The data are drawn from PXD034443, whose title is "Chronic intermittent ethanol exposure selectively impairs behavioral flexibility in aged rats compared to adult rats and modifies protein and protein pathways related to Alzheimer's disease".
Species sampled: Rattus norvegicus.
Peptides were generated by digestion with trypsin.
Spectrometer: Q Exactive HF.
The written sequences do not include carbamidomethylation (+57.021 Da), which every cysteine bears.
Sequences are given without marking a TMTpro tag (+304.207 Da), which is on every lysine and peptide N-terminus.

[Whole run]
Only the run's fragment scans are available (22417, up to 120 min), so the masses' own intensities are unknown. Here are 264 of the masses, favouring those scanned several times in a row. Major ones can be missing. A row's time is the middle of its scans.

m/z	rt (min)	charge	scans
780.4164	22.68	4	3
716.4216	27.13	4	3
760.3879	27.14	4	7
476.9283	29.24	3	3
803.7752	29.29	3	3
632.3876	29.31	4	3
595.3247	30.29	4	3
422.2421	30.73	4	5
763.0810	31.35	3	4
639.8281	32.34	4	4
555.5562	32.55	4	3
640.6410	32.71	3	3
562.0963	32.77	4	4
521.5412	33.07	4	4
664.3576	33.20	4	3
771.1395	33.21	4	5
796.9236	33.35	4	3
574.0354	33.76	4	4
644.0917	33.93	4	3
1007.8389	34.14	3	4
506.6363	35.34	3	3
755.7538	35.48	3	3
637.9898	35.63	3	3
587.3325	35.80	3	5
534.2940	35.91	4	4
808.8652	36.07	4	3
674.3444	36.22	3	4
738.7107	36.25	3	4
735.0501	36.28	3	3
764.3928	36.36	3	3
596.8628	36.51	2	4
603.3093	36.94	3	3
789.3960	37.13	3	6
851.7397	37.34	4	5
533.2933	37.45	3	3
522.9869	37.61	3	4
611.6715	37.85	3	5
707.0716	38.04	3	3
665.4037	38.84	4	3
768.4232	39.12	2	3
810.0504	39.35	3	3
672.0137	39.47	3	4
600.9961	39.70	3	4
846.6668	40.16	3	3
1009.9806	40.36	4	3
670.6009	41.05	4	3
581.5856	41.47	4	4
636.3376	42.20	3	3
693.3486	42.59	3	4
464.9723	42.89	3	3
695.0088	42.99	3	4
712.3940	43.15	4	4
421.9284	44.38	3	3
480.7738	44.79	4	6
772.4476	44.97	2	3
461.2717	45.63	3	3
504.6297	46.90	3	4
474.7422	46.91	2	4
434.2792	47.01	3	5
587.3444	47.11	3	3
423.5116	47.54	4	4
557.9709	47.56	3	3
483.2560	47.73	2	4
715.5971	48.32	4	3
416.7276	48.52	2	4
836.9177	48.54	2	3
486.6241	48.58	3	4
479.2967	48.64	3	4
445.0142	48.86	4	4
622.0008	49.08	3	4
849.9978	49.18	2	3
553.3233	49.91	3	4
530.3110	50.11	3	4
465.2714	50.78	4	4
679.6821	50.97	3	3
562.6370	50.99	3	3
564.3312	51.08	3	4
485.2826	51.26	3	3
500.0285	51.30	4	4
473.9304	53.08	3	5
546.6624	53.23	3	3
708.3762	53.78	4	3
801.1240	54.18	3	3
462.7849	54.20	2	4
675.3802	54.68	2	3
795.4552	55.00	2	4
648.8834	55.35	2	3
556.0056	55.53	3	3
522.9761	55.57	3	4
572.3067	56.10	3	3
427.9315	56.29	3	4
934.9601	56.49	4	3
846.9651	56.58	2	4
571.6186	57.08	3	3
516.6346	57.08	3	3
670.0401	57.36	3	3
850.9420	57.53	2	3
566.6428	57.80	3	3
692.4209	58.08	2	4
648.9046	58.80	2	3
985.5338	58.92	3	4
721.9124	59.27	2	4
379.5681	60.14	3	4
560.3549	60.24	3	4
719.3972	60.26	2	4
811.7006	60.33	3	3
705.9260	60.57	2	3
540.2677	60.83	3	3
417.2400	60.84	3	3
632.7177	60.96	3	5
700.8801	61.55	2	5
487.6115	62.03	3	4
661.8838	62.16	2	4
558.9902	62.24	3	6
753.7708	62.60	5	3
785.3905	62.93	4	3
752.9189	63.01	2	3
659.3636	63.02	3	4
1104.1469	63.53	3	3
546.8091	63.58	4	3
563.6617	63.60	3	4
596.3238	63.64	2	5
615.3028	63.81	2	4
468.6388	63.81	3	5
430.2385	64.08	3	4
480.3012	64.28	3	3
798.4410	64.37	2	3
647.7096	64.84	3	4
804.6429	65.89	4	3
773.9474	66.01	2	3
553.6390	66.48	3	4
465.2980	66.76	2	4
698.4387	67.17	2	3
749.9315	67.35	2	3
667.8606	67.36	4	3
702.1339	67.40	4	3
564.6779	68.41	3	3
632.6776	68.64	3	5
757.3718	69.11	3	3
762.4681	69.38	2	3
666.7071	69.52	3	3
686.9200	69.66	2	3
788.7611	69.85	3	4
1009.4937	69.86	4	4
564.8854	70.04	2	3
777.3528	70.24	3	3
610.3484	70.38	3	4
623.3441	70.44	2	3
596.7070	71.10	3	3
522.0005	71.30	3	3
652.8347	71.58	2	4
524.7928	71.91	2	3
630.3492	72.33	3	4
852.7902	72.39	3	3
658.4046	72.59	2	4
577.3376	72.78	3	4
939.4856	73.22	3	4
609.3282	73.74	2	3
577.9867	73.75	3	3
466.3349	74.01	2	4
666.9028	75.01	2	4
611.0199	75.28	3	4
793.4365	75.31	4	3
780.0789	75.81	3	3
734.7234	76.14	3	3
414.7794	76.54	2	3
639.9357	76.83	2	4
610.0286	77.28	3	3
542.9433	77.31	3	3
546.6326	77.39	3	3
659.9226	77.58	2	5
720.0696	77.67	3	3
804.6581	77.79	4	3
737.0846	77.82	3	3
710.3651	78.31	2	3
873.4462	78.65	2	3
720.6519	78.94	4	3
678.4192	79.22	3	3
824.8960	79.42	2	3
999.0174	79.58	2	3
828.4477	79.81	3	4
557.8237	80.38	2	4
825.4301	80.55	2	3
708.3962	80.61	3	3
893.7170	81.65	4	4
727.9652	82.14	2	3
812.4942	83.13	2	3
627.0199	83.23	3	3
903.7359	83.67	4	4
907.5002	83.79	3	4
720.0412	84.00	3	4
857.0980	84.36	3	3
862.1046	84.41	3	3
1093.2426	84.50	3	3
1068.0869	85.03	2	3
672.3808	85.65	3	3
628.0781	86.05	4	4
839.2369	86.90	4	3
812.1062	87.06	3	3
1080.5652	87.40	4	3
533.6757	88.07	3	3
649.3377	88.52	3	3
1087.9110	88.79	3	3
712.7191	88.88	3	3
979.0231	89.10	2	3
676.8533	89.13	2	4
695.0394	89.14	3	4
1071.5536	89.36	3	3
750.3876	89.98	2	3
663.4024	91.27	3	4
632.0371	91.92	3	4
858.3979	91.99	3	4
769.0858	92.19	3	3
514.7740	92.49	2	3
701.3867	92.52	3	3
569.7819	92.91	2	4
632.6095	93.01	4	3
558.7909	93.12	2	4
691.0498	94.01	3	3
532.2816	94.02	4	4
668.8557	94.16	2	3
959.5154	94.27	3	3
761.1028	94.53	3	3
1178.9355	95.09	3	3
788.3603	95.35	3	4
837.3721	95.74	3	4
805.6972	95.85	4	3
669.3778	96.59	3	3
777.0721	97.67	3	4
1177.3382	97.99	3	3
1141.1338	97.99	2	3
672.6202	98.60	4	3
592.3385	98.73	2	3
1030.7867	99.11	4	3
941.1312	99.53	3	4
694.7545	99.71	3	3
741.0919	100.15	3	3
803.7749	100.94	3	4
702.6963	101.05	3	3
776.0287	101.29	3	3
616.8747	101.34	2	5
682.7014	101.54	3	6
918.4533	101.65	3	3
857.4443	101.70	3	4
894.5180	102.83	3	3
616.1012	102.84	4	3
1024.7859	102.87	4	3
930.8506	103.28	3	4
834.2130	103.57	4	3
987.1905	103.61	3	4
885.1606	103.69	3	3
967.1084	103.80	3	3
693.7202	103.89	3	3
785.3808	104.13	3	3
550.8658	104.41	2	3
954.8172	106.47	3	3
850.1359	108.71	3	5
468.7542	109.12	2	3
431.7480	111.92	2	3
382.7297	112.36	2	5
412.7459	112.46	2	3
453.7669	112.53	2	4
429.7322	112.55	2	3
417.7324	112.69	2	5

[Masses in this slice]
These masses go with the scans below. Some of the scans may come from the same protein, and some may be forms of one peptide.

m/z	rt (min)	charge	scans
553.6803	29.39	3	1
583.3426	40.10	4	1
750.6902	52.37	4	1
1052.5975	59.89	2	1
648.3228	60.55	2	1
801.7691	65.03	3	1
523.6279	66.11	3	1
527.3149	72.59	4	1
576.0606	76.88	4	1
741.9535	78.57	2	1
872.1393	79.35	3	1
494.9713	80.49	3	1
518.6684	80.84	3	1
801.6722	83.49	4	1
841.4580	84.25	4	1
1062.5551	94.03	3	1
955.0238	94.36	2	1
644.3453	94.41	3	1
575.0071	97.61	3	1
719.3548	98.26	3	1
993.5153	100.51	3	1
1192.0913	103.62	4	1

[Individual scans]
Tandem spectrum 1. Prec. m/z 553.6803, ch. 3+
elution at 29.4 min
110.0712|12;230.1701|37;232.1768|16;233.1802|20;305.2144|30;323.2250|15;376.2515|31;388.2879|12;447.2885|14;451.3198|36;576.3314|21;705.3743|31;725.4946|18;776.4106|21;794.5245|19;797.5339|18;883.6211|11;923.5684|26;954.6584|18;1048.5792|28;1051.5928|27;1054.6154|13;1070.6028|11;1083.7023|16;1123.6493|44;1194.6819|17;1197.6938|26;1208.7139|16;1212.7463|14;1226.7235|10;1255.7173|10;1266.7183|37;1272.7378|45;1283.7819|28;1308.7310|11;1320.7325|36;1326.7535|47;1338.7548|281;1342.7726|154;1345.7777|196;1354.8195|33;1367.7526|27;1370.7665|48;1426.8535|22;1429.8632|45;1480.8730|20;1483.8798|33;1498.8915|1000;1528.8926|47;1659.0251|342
Peaks accounted for: 451.3198 (y1+) | 883.6211 (y2+) | 954.6584 (y3+) | 1083.7023 (y4+) | 1212.7463 (y5+) | 1283.7819 (y6+) | 376.2515 (b1+) | 447.2885 (b2+) | 576.3314 (b3+) | 705.3743 (b4+) | 776.4106 (b5+) | 1208.7139 (b6+) | 1659.0251 (precursor+) | 305.2144 (intact tag)
Interpretation: AAEEAKK, probability 90%

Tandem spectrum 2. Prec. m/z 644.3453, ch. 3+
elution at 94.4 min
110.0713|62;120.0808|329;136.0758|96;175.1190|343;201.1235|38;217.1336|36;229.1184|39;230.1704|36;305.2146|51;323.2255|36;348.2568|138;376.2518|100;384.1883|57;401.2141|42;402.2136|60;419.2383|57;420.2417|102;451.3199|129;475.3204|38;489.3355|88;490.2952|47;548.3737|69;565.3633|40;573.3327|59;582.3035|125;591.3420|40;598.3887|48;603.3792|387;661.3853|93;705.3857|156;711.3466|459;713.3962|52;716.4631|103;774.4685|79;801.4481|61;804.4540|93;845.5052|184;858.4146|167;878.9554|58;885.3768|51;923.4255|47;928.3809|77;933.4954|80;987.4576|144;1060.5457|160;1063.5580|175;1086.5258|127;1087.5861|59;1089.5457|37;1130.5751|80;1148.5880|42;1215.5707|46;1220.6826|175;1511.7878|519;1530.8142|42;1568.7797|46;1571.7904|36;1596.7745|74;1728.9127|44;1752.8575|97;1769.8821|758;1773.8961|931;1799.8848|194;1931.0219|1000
Peaks accounted for: 175.1190 (y1+) | 401.2141 (y3+) | 711.3466 (y5+) | 1511.7878 (y12+) | 420.2417 (b1+) | 661.3853 (b3+) | 774.4685 (b4+) | 1220.6826 (b8+) | 1530.8142 (b10+) | 384.1883 (y3-NH3+) | 928.3809 (y7-NH3+) | 1931.0219 (precursor+) | 120.0808 (imm(F)) | 136.0758 (imm(Y)) | 305.2146 (intact tag)
Interpretation: DLQLVLPDYFPER and a sodium ion in place of a proton (+21.982 Da), position not fixed by the fragments, probability 90%

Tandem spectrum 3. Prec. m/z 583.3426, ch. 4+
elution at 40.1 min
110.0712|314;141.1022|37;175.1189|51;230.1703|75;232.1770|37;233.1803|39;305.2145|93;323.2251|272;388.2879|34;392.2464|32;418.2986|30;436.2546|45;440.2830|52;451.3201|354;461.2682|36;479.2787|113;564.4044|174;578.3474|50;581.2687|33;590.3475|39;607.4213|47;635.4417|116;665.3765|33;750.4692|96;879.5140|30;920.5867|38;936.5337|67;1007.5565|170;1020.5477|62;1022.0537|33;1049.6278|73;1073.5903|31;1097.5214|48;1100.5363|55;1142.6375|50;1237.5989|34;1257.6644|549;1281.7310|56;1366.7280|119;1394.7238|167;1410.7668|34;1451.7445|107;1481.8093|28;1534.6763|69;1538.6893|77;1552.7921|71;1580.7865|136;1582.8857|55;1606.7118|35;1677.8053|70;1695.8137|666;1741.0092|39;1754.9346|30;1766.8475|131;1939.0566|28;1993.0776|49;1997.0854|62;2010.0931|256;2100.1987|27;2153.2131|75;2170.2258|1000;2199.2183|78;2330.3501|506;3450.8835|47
Peaks accounted for: 175.1189 (y1+) | 607.4213 (y2+) | 920.5867 (y5+) | 1049.6278 (y6+) | 1741.0092 (y10+) | 418.2986 (b1+) | 590.3475 (b3+) | 1281.7310 (b7+) | 1410.7668 (b8+) | 1481.8093 (b9+) | 2330.3501 (precursor+) | 305.2145 (intact tag)
Interpretation: IGN(+0.98)SKGDEALEKR, probability 85%

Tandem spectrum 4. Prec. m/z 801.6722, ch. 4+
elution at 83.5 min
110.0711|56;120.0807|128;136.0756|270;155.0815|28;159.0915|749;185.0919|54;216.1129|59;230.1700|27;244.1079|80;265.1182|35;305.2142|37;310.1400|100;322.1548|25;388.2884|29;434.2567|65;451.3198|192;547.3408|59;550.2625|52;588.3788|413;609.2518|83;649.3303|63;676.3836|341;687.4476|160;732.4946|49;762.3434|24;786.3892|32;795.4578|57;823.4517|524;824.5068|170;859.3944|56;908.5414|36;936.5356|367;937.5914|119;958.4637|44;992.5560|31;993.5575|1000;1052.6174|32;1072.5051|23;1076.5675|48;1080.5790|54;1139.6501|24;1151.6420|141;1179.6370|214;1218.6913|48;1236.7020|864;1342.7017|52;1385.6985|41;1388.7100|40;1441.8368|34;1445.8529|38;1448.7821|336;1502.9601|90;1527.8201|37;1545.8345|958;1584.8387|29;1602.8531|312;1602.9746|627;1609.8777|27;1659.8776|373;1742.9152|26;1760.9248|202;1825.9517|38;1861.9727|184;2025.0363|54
Peaks accounted for: 451.3198 (y1+) | 588.3788 (y2+) | 687.4476 (y3+) | 824.5068 (y4+) | 937.5914 (y5+) | 1052.6174 (y6+) | 1139.6501 (y7+) | 1236.7020 (y8+) | 1448.7821 (y10+) | 1545.8345 (y11+) | 1602.8531 (y12+) | 1659.8776 (y13+) | 1760.9248 (y14+) | 1861.9727 (y15+) | 2025.0363 (y16+) | 434.2567 (b1+) | 547.3408 (b2+) | 676.3836 (b3+) | 823.4517 (b4+) | 936.5356 (b5+) | 993.5575 (b6+) | 1179.6370 (b7+) | 1342.7017 (b8+) | 1218.6913 (y8-H2O+) | 1527.8201 (y11-H2O+) | 1584.8387 (y12-H2O+) | 1742.9152 (y14-H2O+) | 795.4578 (a4+) | 908.5414 (a5+) | 1151.6420 (a7+) | 155.0815 (int(GP)) | 185.0919 (int(PS)) | 216.1129 (int(GW-CO)) | 244.1079 (int(GW)) | 265.1182 (int(YT)) | 310.1400 (int(PPD)) | 550.2625 (int(PSDIH)) | 609.2518 (int(PPDPSD)) | 649.3303 (int(PSDIHV)) | 110.0711 (imm(H)) | 120.0807 (imm(F)) | 136.0756 (imm(Y)) | 159.0915 (imm(W)) | 305.2142 (intact tag)
Interpretation: ELEFLGWYTTGGPPDPSDIHVHK, probability 99%

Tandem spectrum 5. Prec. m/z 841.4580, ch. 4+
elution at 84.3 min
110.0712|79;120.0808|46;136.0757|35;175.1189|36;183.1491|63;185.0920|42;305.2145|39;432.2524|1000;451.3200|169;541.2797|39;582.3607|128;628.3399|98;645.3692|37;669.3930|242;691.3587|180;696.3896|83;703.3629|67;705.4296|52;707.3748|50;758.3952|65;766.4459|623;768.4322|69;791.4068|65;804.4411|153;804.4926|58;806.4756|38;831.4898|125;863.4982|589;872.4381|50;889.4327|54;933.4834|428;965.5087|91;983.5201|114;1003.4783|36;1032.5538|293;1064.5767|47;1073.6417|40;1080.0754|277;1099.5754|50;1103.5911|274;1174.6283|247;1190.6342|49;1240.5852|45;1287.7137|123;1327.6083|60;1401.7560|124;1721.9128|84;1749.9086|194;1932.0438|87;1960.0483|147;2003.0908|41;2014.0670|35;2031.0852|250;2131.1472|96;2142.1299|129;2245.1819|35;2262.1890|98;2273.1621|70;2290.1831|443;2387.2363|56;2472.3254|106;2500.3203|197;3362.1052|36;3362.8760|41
Peaks accounted for: 451.3200 (y1+) | 582.3607 (y2+) | 669.3930 (y3+) | 766.4459 (y4+) | 863.4982 (y5+) | 432.2524 (y5++) | 1073.6417 (y7+) | 691.3587 (b3+) | 804.4411 (b4+) | 933.4834 (b5+) | 1032.5538 (b6+) | 1103.5911 (b7+) | 1174.6283 (b8+) | 1287.7137 (b9+) | 1401.7560 (b10+) | 1749.9086 (b13+) | 1960.0483 (b15+) | 2031.0852 (b16+) | 1080.0754 (b17++) | 2290.1831 (b18+) | 2387.2363 (b19+) | 2500.3203 (b20+) | 2014.0670 (b16-NH3+) | 2142.1299 (b17-NH3+) | 2273.1621 (b18-NH3+) | 1721.9128 (a13+) | 1932.0438 (a15+) | 2003.0908 (a16+) | 2262.1890 (a18+) | 2472.3254 (a20+) | 185.0920 (int(PS)) | 541.2797 (int(PLAQM)) | 110.0712 (imm(H)) | 305.2145 (intact tag)
Interpretation: EQELEVAAINPNHPLAQMPLPPSMK, probability 99%

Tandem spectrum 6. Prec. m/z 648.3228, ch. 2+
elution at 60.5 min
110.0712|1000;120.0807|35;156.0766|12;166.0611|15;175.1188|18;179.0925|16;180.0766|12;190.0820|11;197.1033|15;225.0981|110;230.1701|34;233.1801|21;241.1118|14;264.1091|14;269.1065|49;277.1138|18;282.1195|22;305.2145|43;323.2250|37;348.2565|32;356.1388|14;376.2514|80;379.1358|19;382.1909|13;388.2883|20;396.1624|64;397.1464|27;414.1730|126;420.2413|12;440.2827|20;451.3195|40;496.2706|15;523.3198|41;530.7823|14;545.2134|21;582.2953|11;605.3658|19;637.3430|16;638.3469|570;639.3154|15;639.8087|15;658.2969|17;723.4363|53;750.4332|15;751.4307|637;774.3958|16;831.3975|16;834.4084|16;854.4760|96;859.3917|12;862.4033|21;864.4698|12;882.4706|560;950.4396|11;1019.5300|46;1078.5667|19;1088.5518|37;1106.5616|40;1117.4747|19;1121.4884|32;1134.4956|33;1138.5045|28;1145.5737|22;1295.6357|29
Peaks accounted for: 190.0820 (y2+) | 277.1138 (y3+) | 414.1730 (y4+) | 545.2134 (y5+) | 658.2969 (y6+) | 376.2514 (b1+) | 523.3198 (b2+) | 638.3469 (b3+) | 751.4307 (b4+) | 882.4706 (b5+) | 1019.5300 (b6+) | 1106.5616 (b7+) | 582.2953 (b8++) | 396.1624 (y4-H2O+) | 397.1464 (y4-NH3+) | 1088.5518 (b7-H2O+) | 1145.5737 (b8-H2O+) | 348.2565 (a1+) | 723.4363 (a4+) | 854.4760 (a5+) | 1078.5667 (a7+) | 639.3154 (precursor-H2O++) | 639.8087 (precursor-NH3++) | 1295.6357 (precursor+) | 197.1033 (int(HS-CO)) | 225.0981 (int(HS)) | 241.1118 (int(MH-CO)) | 264.1091 (int(HSG-H2O)) | 269.1065 (int(MH)) | 282.1195 (int(HSG)) | 356.1388 (int(MHS)) | 382.1909 (int(LMH)) | 110.0712 (imm(H)) | 120.0807 (imm(F)) | 305.2145 (intact tag)
Interpretation: AFDLMHSGN, probability 99%

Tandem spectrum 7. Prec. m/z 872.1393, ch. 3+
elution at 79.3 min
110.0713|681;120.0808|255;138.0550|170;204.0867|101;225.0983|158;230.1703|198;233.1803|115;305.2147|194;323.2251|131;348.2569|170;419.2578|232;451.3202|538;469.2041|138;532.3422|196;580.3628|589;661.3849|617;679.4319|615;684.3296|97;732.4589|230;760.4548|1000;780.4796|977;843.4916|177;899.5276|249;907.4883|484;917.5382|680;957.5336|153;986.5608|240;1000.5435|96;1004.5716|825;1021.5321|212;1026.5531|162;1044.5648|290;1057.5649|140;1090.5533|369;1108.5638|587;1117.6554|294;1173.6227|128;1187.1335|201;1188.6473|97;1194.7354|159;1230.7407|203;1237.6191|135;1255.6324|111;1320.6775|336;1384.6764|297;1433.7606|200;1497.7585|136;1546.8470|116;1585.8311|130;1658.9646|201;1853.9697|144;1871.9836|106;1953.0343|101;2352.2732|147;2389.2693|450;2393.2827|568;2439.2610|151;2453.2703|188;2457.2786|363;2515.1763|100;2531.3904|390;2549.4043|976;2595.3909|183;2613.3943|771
Peaks accounted for: 451.3202 (y1+) | 580.3628 (y2+) | 679.4319 (y3+) | 780.4796 (y4+) | 917.5382 (y5+) | 1004.5716 (y6+) | 1117.6554 (y7+) | 1230.7407 (y8+) | 419.2578 (b1+) | 532.3422 (b2+) | 661.3849 (b3+) | 760.4548 (b4+) | 907.4883 (b5+) | 1021.5321 (b6+) | 1108.5638 (b7+) | 1255.6324 (b8+) | 1384.6764 (b9+) | 1497.7585 (b10+) | 899.5276 (y5-H2O+) | 986.5608 (y6-H2O+) | 843.4916 (b5-CH4SO+) | 957.5336 (b6-CH4SO+) | 1044.5648 (b7-CH4SO+) | 1090.5533 (b7-H2O+) | 1237.6191 (b8-H2O+) | 1320.6775 (b9-CH4SO+) | 1433.7606 (b10-CH4SO+) | 1546.8470 (b11-CH4SO+) | 1871.9836 (b14-CH4SO+) | 732.4589 (a4+) | 225.0983 (int(SH)) | 110.0713 (imm(H)) | 120.0808 (imm(F)) | 305.2147 (intact tag)
Interpretation: NIEVM(+15.99)NSFELLSHTVEK, probability 99%

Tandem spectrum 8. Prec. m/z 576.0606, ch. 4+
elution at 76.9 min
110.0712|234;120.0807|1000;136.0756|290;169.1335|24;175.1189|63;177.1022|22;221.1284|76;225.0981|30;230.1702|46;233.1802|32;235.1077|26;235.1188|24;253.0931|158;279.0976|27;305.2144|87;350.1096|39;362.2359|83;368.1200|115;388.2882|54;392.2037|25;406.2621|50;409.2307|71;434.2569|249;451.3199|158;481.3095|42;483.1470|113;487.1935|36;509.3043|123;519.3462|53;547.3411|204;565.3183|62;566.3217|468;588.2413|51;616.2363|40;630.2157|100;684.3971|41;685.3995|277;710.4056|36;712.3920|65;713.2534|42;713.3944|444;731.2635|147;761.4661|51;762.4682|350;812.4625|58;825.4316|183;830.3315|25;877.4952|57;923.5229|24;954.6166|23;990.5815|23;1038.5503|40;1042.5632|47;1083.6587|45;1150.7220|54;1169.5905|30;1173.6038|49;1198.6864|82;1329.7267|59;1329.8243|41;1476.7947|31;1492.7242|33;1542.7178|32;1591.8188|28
Peaks accounted for: 175.1189 (y1+) | 409.2307 (y3+) | 954.6166 (y5+) | 1083.6587 (y6+) | 1198.6864 (y7+) | 1329.7267 (y8+) | 1476.7947 (y9+) | 1591.8188 (y10+) | 434.2569 (b1+) | 547.3411 (b2+) | 710.4056 (b3+) | 825.4316 (b4+) | 392.2037 (y3-NH3+) | 406.2621 (a1+) | 519.3462 (a2+) | 235.1188 (int(PH)) | 279.0976 (int(YD)) | 110.0712 (imm(H)) | 120.0807 (imm(F)) | 136.0756 (imm(Y)) | 305.2144 (intact tag)
Interpretation: EIYDFMDELKPHR, probability 99%

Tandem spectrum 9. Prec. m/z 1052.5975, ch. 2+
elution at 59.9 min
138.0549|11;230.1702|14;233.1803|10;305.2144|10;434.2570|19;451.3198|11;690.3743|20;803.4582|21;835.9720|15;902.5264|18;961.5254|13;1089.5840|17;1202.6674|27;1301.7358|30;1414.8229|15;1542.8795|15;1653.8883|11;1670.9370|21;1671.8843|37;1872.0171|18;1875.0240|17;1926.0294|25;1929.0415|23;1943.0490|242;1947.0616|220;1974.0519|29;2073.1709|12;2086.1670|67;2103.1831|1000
Peaks accounted for: none made
Interpretation: no reliable match

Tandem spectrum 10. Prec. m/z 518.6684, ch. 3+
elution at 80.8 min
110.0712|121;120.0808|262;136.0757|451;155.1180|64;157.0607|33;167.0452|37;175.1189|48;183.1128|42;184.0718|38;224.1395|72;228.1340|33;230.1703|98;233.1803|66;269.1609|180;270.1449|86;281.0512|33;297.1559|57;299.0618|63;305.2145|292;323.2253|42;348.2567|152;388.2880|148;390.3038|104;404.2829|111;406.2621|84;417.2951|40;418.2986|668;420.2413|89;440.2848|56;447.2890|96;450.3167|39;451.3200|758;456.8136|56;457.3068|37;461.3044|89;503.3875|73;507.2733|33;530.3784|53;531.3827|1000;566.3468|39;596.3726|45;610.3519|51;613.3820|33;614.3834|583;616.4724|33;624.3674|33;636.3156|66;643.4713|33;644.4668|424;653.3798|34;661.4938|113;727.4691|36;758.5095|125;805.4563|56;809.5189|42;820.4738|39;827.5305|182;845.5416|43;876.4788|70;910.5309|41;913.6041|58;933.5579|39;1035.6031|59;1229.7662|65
Peaks accounted for: 451.3200 (y1+) | 614.3834 (y2+) | 727.4691 (y3+) | 910.5309 (y5+) | 418.2986 (b1+) | 531.3827 (b2+) | 644.4668 (b3+) | 758.5095 (b4+) | 827.5305 (b5+) | 596.3726 (y2-H2O+) | 809.5189 (b5-H2O+) | 390.3038 (a1+) | 503.3875 (a2+) | 616.4724 (a3+) | 155.1180 (int(S(-18.01)L-CO)) | 183.1128 (int(S(-18.01)L)) | 184.0718 (int(NS(-18.01))) | 228.1340 (int(IN)) | 297.1559 (int(INS(-18.01))) | 136.0757 (imm(Y)) | 305.2145 (intact tag)
Interpretation: LIINS(-18.01)LYK, probability 90%

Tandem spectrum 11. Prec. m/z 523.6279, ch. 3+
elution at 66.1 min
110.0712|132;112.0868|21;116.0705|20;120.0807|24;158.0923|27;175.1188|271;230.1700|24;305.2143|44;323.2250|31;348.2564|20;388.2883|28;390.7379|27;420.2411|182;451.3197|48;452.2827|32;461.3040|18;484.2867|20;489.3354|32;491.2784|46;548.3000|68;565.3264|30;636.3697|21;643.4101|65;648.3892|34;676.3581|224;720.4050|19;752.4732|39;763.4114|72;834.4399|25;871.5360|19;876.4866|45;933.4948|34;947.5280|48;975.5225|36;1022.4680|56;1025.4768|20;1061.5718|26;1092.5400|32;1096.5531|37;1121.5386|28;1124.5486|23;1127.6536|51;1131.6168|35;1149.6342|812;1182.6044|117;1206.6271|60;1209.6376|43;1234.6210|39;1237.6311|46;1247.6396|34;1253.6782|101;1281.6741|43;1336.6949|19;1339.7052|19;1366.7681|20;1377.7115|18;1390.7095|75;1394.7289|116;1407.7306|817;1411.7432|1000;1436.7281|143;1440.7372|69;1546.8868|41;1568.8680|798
Peaks accounted for: none made
Interpretation: unidentified

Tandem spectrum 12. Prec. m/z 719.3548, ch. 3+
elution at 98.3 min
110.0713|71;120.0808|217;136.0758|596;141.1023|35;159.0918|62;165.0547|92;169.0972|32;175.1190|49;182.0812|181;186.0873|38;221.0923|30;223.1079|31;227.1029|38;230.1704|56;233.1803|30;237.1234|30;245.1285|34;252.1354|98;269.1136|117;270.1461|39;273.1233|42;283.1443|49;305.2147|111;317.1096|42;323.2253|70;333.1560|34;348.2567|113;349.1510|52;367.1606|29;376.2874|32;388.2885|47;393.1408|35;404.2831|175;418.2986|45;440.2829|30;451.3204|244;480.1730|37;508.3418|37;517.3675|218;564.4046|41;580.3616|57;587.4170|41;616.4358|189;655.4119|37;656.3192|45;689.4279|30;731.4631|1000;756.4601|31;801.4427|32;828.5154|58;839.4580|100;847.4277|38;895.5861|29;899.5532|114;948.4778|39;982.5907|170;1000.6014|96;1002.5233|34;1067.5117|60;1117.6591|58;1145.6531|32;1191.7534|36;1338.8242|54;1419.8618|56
Peaks accounted for: 182.0812 (y1+) | 269.1136 (y2+) | 404.2831 (b1+) | 517.3675 (b2+) | 616.4358 (b3+) | 731.4631 (b4+) | 828.5154 (b5+) | 899.5532 (b6+) | 1000.6014 (b7+) | 480.1730 (y5-H2O+) | 982.5907 (b7-H2O+) | 1145.6531 (b8-H2O+) | 376.2874 (a1+) | 141.1023 (int(PA-CO)) | 169.0972 (int(PA)) | 186.0873 (int(GQ)) | 221.0923 (int(YG)) | 252.1354 (int(PAT-H2O)) | 270.1461 (int(PAT)) | 317.1096 (int(GGDS)) | 333.1560 (int(GQF)) | 349.1510 (int(YGQ)) | 393.1408 (int(YGGD)) | 120.0808 (imm(F)) | 136.0758 (imm(Y)) | 305.2147 (intact tag)
Interpretation: VLVDPATYGQFYGGDSY, probability 99%

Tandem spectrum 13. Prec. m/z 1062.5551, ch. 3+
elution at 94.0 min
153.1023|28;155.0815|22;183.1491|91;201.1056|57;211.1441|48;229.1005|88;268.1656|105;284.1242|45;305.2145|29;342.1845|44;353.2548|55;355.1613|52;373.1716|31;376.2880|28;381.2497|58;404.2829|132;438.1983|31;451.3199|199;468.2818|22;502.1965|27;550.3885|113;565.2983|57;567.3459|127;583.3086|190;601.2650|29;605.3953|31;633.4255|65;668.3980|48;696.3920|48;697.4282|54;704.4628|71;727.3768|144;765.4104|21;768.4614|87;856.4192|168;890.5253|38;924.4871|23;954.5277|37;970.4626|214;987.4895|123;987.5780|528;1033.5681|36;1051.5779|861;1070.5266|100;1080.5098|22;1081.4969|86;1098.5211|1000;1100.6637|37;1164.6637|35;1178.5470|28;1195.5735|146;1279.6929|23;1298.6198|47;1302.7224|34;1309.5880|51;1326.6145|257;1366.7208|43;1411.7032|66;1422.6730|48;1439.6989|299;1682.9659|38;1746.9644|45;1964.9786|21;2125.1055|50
Peaks accounted for: 451.3199 (y1+) | 550.3885 (y2+) | 697.4282 (y3+) | 768.4614 (y4+) | 954.5277 (y6+) | 1051.5779 (y7+) | 1164.6637 (y8+) | 1279.6929 (y9+) | 1366.7208 (y10+) | 1746.9644 (y14+) | 404.2829 (b1+) | 567.3459 (b2+) | 727.3768 (b3+) | 856.4192 (b4+) | 970.4626 (b5+) | 1098.5211 (b6+) | 1195.5735 (b7+) | 1326.6145 (b8+) | 1439.6989 (b9+) | 633.4255 (y3-CH4SO+) | 704.4628 (y4-CH4SO+) | 890.5253 (y6-CH4SO+) | 987.5780 (y7-CH4SO+) | 1033.5681 (y7-H2O+) | 1100.6637 (y8-CH4SO+) | 1302.7224 (y10-CH4SO+) | 1682.9659 (y14-CH4SO+) | 1080.5098 (b6-H2O+) | 1081.4969 (b6-NH3+) | 1178.5470 (b7-NH3+) | 1309.5880 (b8-NH3+) | 1422.6730 (b9-NH3+) | 376.2880 (a1+) | 1070.5266 (a6+) | 1298.6198 (a8+) | 1411.7032 (a9+) | 155.0815 (int(PG)) | 183.1491 (int(LP-CO)) | 201.1056 (int(PM-CO)) | 211.1441 (int(LP)) | 229.1005 (int(PM)) | 268.1656 (int(PIG)) | 284.1242 (int(PGE)) | 342.1845 (int(PML)) | 355.1613 (int(PGEA)) | 373.1716 (int(GLSD)) | 381.2497 (int(LPIG)) | 468.2818 (int(PIGLS)) | 502.1965 (int(PGEAM(+15.99))) | 583.3086 (int(PIGLSD)) | 601.2650 (int(PGEAM(+15.99)V)) | 305.2145 (intact tag)
Interpretation: VYCENQPMLPIGLSDIPGEAM(+15.99)VK, probability 99%

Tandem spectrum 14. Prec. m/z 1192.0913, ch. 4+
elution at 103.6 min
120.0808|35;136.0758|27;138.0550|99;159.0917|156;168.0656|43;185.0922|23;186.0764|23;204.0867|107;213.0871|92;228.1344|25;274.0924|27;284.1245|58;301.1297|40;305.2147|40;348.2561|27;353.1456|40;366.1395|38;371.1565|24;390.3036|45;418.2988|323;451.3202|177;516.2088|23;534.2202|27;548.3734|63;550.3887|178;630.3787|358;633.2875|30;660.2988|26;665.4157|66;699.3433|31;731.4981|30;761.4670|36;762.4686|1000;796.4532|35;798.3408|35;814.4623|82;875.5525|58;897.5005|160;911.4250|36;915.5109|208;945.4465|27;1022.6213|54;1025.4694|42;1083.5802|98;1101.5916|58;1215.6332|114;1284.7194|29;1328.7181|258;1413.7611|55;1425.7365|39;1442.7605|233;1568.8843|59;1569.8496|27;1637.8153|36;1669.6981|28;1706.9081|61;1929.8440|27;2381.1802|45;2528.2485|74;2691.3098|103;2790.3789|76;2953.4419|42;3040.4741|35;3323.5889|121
Peaks accounted for: 451.3202 (y1+) | 550.3887 (y2+) | 665.4157 (y3+) | 762.4686 (y4+) | 875.5525 (y5+) | 1022.6213 (y6+) | 1284.7194 (y8+) | 1413.7611 (y9+) | 1569.8496 (y11+) | 1706.9081 (y12+) | 2381.1802 (y18+) | 2528.2485 (y19+) | 2691.3098 (y20+) | 2790.3789 (y21+) | 2953.4419 (y22+) | 3040.4741 (y23+) | 3323.5889 (y26+) | 418.2988 (b1+) | 630.3787 (b3+) | 814.4623 (b5+) | 915.5109 (b6+) | 1101.5916 (b7+) | 1215.6332 (b8+) | 1328.7181 (b9+) | 1442.7605 (b10+) | 796.4532 (b5-H2O+) | 897.5005 (b6-H2O+) | 1083.5802 (b7-H2O+) | 1425.7365 (b10-NH3+) | 1637.8153 (b12-NH3+) | 390.3036 (a1+) | 185.0922 (int(PS)) | 213.0871 (int(PD)) | 228.1344 (int(NL)) | 284.1245 (int(PDA)) | 301.1297 (int(WN)) | 371.1565 (int(PDAS)) | 534.2202 (int(PDASY)) | 633.2875 (int(PDASYV)) | 699.3433 (int(PSTWNL)) | 120.0808 (imm(F)) | 136.0758 (imm(Y)) | 159.0917 (imm(W)) | 305.2147 (intact tag)
Interpretation: IPDPSTWNLNPDASYVYFCANETVHGVEFDFIPDVK, probability 99%

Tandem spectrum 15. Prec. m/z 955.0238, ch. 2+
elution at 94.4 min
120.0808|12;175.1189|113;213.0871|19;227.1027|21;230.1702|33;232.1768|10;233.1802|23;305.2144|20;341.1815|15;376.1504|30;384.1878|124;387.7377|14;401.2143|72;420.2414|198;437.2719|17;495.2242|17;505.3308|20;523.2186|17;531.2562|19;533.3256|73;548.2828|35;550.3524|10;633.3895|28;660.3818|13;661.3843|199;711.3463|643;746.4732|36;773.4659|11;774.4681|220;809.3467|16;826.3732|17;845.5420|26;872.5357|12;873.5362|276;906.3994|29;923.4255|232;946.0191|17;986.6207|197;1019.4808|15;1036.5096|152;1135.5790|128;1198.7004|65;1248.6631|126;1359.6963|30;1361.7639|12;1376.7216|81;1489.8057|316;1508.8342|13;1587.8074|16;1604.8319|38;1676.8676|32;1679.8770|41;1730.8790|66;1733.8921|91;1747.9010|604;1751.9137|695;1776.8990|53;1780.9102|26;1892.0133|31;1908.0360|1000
Compared with scan 2, this peptide measures about 21.98 Da lighter. Shared peaks include scan 2's b1+, b3+, b4+, y1+, y3+ and y5+. Shifted by that mass: that scan's b8+ to 1198.7004, b10+ to 1508.8342, y12+ to 1489.8057.
Peaks accounted for: 175.1189 (y1+) | 401.2143 (y3+) | 548.2828 (y4+) | 711.3463 (y5+) | 826.3732 (y6+) | 923.4255 (y7+) | 1036.5096 (y8+) | 1135.5790 (y9+) | 1248.6631 (y10+) | 1376.7216 (y11+) | 1489.8057 (y12+) | 420.2414 (b1+) | 533.3256 (b2+) | 661.3843 (b3+) | 774.4681 (b4+) | 873.5362 (b5+) | 986.6207 (b6+) | 1198.7004 (b8+) | 1361.7639 (b9+) | 1508.8342 (b10+) | 384.1878 (y3-NH3+) | 531.2562 (y4-NH3+) | 809.3467 (y6-NH3+) | 906.3994 (y7-NH3+) | 1019.4808 (y8-NH3+) | 1359.6963 (y11-NH3+) | 505.3308 (a2+) | 633.3895 (a3+) | 746.4732 (a4+) | 845.5420 (a5+) | 946.0191 (precursor-H2O++) | 213.0871 (int(PD)) | 227.1027 (int(PE)) | 376.1504 (int(PDY)) | 523.2186 (int(PDYF)) | 120.0808 (imm(F)) | 305.2144 (intact tag)
Interpretation: DLQLVLPDYFPER, probability 99%

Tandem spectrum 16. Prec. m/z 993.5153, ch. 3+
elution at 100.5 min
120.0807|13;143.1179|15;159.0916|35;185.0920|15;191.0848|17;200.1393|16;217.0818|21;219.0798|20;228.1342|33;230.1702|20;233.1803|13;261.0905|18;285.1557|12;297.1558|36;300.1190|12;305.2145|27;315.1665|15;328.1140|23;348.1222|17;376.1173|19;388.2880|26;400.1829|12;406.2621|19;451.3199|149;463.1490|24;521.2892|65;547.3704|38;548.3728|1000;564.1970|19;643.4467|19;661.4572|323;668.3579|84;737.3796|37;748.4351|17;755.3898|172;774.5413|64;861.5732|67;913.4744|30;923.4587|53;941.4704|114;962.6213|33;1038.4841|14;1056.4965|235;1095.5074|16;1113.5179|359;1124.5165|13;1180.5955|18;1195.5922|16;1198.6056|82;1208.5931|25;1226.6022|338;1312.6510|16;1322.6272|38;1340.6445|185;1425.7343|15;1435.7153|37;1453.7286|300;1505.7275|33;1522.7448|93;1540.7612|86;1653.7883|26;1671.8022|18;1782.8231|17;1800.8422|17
Peaks accounted for: 451.3199 (y1+) | 548.3728 (y2+) | 661.4572 (y3+) | 774.5413 (y4+) | 861.5732 (y5+) | 962.6213 (y6+) | 406.2621 (b1+) | 521.2892 (b2+) | 668.3579 (b3+) | 755.3898 (b4+) | 941.4704 (b5+) | 1056.4965 (b6+) | 1113.5179 (b7+) | 1226.6022 (b8+) | 1340.6445 (b9+) | 1453.7286 (b10+) | 1540.7612 (b11+) | 1671.8022 (b12+) | 1800.8422 (b13+) | 643.4467 (y3-H2O+) | 737.3796 (b4-H2O+) | 923.4587 (b5-H2O+) | 1038.4841 (b6-H2O+) | 1095.5074 (b7-H2O+) | 1208.5931 (b8-H2O+) | 1322.6272 (b9-H2O+) | 1435.7153 (b10-H2O+) | 1522.7448 (b11-H2O+) | 1653.7883 (b12-H2O+) | 1782.8231 (b13-H2O+) | 913.4744 (a5+) | 1198.6056 (a8+) | 1312.6510 (a9+) | 1425.7343 (a10+) | 191.0848 (int(SM-CO)) | 200.1393 (int(IN-CO)) | 217.0818 (int(DT)) | 219.0798 (int(SM)) | 228.1342 (int(IN)) | 261.0905 (int(ME)) | 285.1557 (int(GIN)) | 297.1558 (int(NLS-H2O)) | 315.1665 (int(NLS)) | 348.1222 (int(SME)) | 376.1173 (int(MED)) | 400.1829 (int(DGIN)) | 463.1490 (int(SMED)) | 120.0807 (imm(F)) | 159.0916 (imm(W)) | 305.2145 (intact tag)
Interpretation: TDFSWDGINLSMEDTTSILPK, probability 99%

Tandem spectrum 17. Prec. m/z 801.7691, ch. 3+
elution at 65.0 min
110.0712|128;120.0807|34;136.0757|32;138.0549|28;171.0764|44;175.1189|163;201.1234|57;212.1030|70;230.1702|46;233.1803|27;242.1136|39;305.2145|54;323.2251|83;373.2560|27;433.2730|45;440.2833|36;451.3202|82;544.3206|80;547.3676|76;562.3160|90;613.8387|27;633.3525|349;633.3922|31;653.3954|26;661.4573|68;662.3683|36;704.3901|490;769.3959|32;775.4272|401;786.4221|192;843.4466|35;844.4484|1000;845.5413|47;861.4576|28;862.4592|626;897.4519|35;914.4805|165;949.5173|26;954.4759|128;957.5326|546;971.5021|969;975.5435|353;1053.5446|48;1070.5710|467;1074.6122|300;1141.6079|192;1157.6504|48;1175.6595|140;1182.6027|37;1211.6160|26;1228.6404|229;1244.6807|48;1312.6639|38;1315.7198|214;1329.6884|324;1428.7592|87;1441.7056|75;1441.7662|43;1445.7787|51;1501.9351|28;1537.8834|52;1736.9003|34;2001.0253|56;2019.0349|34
Peaks accounted for: 175.1189 (y1+) | 373.2560 (y3+) | 544.3206 (y5+) | 786.4221 (y7+) | 914.4805 (y8+) | 971.5021 (y9+) | 1070.5710 (y10+) | 1141.6079 (y11+) | 1228.6404 (y12+) | 1329.6884 (y13+) | 1428.7592 (y14+) | 433.2730 (b1+) | 562.3160 (b2+) | 633.3525 (b3+) | 704.3901 (b4+) | 775.4272 (b5+) | 862.4592 (b6+) | 975.5435 (b7+) | 1074.6122 (b8+) | 1175.6595 (b9+) | 769.3959 (y7-NH3+) | 897.4519 (y8-NH3+) | 954.4759 (y9-NH3+) | 1053.5446 (y10-NH3+) | 1211.6160 (y12-NH3+) | 1312.6639 (y13-NH3+) | 844.4484 (b6-H2O+) | 957.5326 (b7-H2O+) | 1157.6504 (b9-H2O+) | 1244.6807 (b10-H2O+) | 1315.7198 (b11-H2O+) | 201.1234 (int(SL)) | 305.2145 (intact tag)
Interpretation: QEAAASLVTSAVGQQNGNVVR, probability 99%

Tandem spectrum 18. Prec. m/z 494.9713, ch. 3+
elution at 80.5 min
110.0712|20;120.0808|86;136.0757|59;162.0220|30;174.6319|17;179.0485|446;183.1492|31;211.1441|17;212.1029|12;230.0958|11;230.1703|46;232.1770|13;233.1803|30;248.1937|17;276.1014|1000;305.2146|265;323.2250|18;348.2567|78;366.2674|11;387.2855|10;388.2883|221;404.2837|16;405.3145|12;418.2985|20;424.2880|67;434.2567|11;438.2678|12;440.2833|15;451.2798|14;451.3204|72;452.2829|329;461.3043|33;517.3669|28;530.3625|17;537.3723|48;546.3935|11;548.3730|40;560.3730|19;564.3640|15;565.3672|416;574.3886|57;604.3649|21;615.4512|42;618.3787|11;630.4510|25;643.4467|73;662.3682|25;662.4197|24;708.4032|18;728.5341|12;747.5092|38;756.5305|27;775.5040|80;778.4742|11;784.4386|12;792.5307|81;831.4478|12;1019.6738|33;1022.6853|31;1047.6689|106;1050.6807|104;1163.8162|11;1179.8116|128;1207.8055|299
Peaks accounted for: 179.0485 (y1+) | 276.1014 (y2+) | 708.4032 (y3+) | 452.2829 (b1+) | 565.3672 (b2+) | 662.4197 (b3+) | 775.5040 (b4+) | 1207.8055 (b5+) | 424.2880 (a1+) | 537.3723 (a2+) | 747.5092 (a4+) | 1179.8116 (a5+) | 183.1492 (int(IP-CO)) | 211.1441 (int(IP)) | 530.3625 (int(KP)) | 546.3935 (int(LK)) | 643.4467 (int(PLK)) | 756.5305 (int(IPLK)) | 120.0808 (imm(F)) | 305.2146 (intact tag)
Interpretation: FIPLKPC, probability 95%; else FLPLKPC, probability 5%
I/L variants: identical fragment masses.

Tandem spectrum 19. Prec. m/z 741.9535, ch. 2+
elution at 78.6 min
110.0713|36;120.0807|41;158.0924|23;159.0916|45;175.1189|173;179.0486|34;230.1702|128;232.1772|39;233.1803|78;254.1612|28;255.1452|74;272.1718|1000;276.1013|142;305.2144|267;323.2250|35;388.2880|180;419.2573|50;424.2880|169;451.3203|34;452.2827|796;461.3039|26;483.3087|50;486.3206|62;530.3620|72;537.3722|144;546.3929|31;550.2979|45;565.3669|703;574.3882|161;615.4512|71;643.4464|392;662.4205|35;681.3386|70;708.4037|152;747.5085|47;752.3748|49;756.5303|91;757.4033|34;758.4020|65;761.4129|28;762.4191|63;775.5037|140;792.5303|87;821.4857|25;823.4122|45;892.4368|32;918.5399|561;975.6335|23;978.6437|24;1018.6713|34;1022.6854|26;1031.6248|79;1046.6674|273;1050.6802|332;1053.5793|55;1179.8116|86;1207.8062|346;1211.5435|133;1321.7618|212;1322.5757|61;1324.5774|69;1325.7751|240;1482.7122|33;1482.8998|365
The same neutral mass as scan 18, in a different charge state, but 2 min earlier. The peaks in common include scan 18's b1+, b2+, b3+, b4+, b5+, y1+, y2+ and y3+.
Peaks accounted for: 179.0486 (y1+) | 276.1013 (y2+) | 708.4037 (y3+) | 821.4857 (y4+) | 918.5399 (y5+) | 1031.6248 (y6+) | 452.2827 (b1+) | 565.3669 (b2+) | 662.4205 (b3+) | 775.5037 (b4+) | 1207.8062 (b5+) | 424.2880 (a1+) | 537.3722 (a2+) | 747.5085 (a4+) | 1179.8116 (a5+) | 1482.8998 (precursor+) | 643.4464 (int(PLK)) | 756.5303 (int(IPLK)) | 120.0807 (imm(F)) | 305.2144 (intact tag)
Interpretation: FIPLKPC, probability 95%; else FLPLKPC, probability 5%
I/L variants: identical fragment masses.

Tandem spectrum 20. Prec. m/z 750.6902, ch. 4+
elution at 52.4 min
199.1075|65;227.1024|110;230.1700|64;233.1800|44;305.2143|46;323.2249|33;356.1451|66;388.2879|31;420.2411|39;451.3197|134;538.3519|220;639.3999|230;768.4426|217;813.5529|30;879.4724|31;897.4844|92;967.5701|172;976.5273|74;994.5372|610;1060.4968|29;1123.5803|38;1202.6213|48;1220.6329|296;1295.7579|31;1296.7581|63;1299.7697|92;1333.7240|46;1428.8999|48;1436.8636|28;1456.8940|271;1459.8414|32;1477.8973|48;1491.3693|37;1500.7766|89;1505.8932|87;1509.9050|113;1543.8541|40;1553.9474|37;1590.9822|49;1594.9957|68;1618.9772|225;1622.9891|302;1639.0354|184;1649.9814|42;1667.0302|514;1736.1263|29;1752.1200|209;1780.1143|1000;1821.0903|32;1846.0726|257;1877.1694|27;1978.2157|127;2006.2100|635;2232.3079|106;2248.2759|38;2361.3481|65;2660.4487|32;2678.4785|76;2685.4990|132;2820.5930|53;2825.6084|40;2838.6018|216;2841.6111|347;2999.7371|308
Peaks accounted for: 451.3197 (y1+) | 538.3519 (y2+) | 639.3999 (y3+) | 768.4426 (y4+) | 897.4844 (y5+) | 994.5372 (y6+) | 1123.5803 (y7+) | 1220.6329 (y8+) | 1333.7240 (y9+) | 1543.8541 (y11+) | 420.2411 (b1+) | 967.5701 (b3+) | 1456.8940 (b5+) | 1553.9474 (b6+) | 1667.0302 (b7+) | 1780.1143 (b8+) | 1877.1694 (b9+) | 2006.2100 (b10+) | 2232.3079 (b12+) | 2361.3481 (b13+) | 879.4724 (y5-H2O+) | 976.5273 (y6-H2O+) | 1202.6213 (y8-H2O+) | 1428.8999 (a5+) | 1639.0354 (a7+) | 1752.1200 (a8+) | 1978.2157 (a10+) | 2999.7371 (precursor+) | 199.1075 (int(PE-CO)) | 227.1024 (int(PE)) | 356.1451 (int(EPE)) | 305.2143 (intact tag)
Interpretation: DKDGKPLLPEPEETSK, probability 99%

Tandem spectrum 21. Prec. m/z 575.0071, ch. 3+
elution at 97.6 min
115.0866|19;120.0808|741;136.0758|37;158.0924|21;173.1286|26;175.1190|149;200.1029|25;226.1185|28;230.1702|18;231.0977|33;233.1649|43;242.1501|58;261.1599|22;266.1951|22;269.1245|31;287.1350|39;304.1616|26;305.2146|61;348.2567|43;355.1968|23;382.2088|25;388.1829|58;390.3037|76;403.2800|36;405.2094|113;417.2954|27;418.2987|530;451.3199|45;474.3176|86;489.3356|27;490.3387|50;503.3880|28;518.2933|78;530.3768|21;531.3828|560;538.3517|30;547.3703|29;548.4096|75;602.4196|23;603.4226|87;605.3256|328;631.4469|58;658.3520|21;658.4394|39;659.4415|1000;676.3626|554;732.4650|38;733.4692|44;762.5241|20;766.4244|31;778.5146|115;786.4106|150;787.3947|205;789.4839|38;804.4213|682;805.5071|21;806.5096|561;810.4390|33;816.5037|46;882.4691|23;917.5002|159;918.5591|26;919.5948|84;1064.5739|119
Peaks accounted for: 175.1190 (y1+) | 304.1616 (y2+) | 405.2094 (y3+) | 518.2933 (y4+) | 605.3256 (y5+) | 676.3626 (y6+) | 804.4213 (y7+) | 917.5002 (y8+) | 1064.5739 (y9+) | 418.2987 (b1+) | 531.3828 (b2+) | 659.4415 (b3+) | 806.5096 (b4+) | 919.5948 (b5+) | 158.0924 (y1-NH3+) | 287.1350 (y2-NH3+) | 388.1829 (y3-NH3+) | 658.3520 (y6-H2O+) | 786.4106 (y7-H2O+) | 787.3947 (y7-NH3+) | 789.4839 (b4-NH3+) | 390.3037 (a1+) | 503.3880 (a2+) | 631.4469 (a3+) | 778.5146 (a4+) | 200.1029 (int(QA)) | 231.0977 (int(TE)) | 233.1649 (int(FL-CO)) | 242.1501 (int(IQ)) | 261.1599 (int(FL)) | 120.0808 (imm(F)) | 305.2146 (intact tag)
Interpretation: LIQFLQASITER, probability 99%

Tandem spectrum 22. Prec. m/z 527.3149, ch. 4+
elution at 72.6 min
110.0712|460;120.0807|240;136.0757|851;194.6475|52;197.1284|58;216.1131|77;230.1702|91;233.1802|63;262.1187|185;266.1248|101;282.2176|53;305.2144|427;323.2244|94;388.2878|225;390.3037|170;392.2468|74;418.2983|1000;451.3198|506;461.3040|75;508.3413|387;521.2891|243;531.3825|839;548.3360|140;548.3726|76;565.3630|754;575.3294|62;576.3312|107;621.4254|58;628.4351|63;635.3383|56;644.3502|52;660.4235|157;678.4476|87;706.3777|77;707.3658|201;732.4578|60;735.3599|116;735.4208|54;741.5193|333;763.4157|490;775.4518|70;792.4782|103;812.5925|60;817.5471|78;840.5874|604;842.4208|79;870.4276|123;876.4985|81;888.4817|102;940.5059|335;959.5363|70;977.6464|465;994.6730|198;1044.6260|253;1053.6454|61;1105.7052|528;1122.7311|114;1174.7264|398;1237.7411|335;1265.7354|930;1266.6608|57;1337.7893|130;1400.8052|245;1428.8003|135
Peaks accounted for: 451.3198 (y1+) | 565.3630 (y2+) | 678.4476 (y3+) | 1266.6608 (y7+) | 418.2983 (b1+) | 531.3825 (b2+) | 628.4351 (b3+) | 741.5193 (b4+) | 840.5874 (b5+) | 977.6464 (b6+) | 1105.7052 (b7+) | 1265.7354 (b8+) | 1428.8003 (b9+) | 548.3360 (y2-NH3+) | 390.3037 (a1+) | 812.5925 (a5+) | 1237.7411 (a8+) | 1400.8052 (a9+) | 266.1248 (int(HQ)) | 575.3294 (int(PLVHQ)) | 735.3599 (int(PLVHQC)) | 110.0712 (imm(H)) | 136.0757 (imm(Y)) | 305.2144 (intact tag)
Interpretation: LLPLVHQCYLNK, probability 99%

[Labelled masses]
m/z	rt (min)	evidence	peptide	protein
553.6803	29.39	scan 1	AAEEAKK	Psat1
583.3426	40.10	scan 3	IGN(+0.98)SKGDEALEKR	Psat1
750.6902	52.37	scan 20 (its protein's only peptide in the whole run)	DKDGKPLLPEPEETSK	Cast (rests on one peptide)
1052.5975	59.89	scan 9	unlabelled	-
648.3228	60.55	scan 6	AFDLMHSGN	Adh5
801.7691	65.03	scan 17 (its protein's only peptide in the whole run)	QEAAASLVTSAVGQQNGNVVR	Hcfc1 (rests on one peptide)
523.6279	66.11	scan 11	unlabelled	-
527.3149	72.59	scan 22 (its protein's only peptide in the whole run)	LLPLVHQCYLNK	Glrx2 (rests on one peptide)
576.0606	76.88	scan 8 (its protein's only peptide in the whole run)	EIYDFMDELKPHR	Ptdss2 (rests on one peptide)
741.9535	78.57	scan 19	FIPLKPC	Scamp5 (or a close relative)
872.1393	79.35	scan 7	NIEVM(+15.99)NSFELLSHTVEK	Cops6
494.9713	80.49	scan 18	FIPLKPC	Scamp5 (or a close relative)
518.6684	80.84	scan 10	LIINS(-18.01)LYK	Hsp90b1
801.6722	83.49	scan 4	ELEFLGWYTTGGPPDPSDIHVHK	Cops6
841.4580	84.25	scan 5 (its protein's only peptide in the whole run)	EQELEVAAINPNHPLAQMPLPPSMK	Rptor (rests on one peptide)
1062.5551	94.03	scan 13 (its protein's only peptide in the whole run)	VYCENQPMLPIGLSDIPGEAM(+15.99)VK	Csnk2b (rests on one peptide)
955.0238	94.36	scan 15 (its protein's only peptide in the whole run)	DLQLVLPDYFPER	Kctd12 (rests on one peptide)
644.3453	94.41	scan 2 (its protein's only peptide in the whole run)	DLQLVLPDYFPER with a sodium ion in place of a proton (+21.982 Da); the site is not settled	Kctd12 (rests on one peptide)
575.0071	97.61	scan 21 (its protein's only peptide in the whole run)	LIQFLQASITER	Plcxd3 (rests on one peptide)
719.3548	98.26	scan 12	VLVDPATYGQFYGGDSY	Gsn
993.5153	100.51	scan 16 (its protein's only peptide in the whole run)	TDFSWDGINLSMEDTTSILPK	Fam131b (rests on one peptide)
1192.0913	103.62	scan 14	IPDPSTWNLNPDASYVYFCANETVHGVEFDFIPDVK	Psat1

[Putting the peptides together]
- Scans 1, 3 and 14: 3 peptides of Phosphoserine aminotransferase (Psat1, A0A0G2KAC0). These scans cover residues 111-117, 134-169 and 307-319 of its 370 residues.
- Scans 4 and 7: 2 peptides of COP9 signalosome complex subunit 6 (Cops6, A0ABK0LM17). These scans cover residues 126-142 and 164-186 of its 377 residues.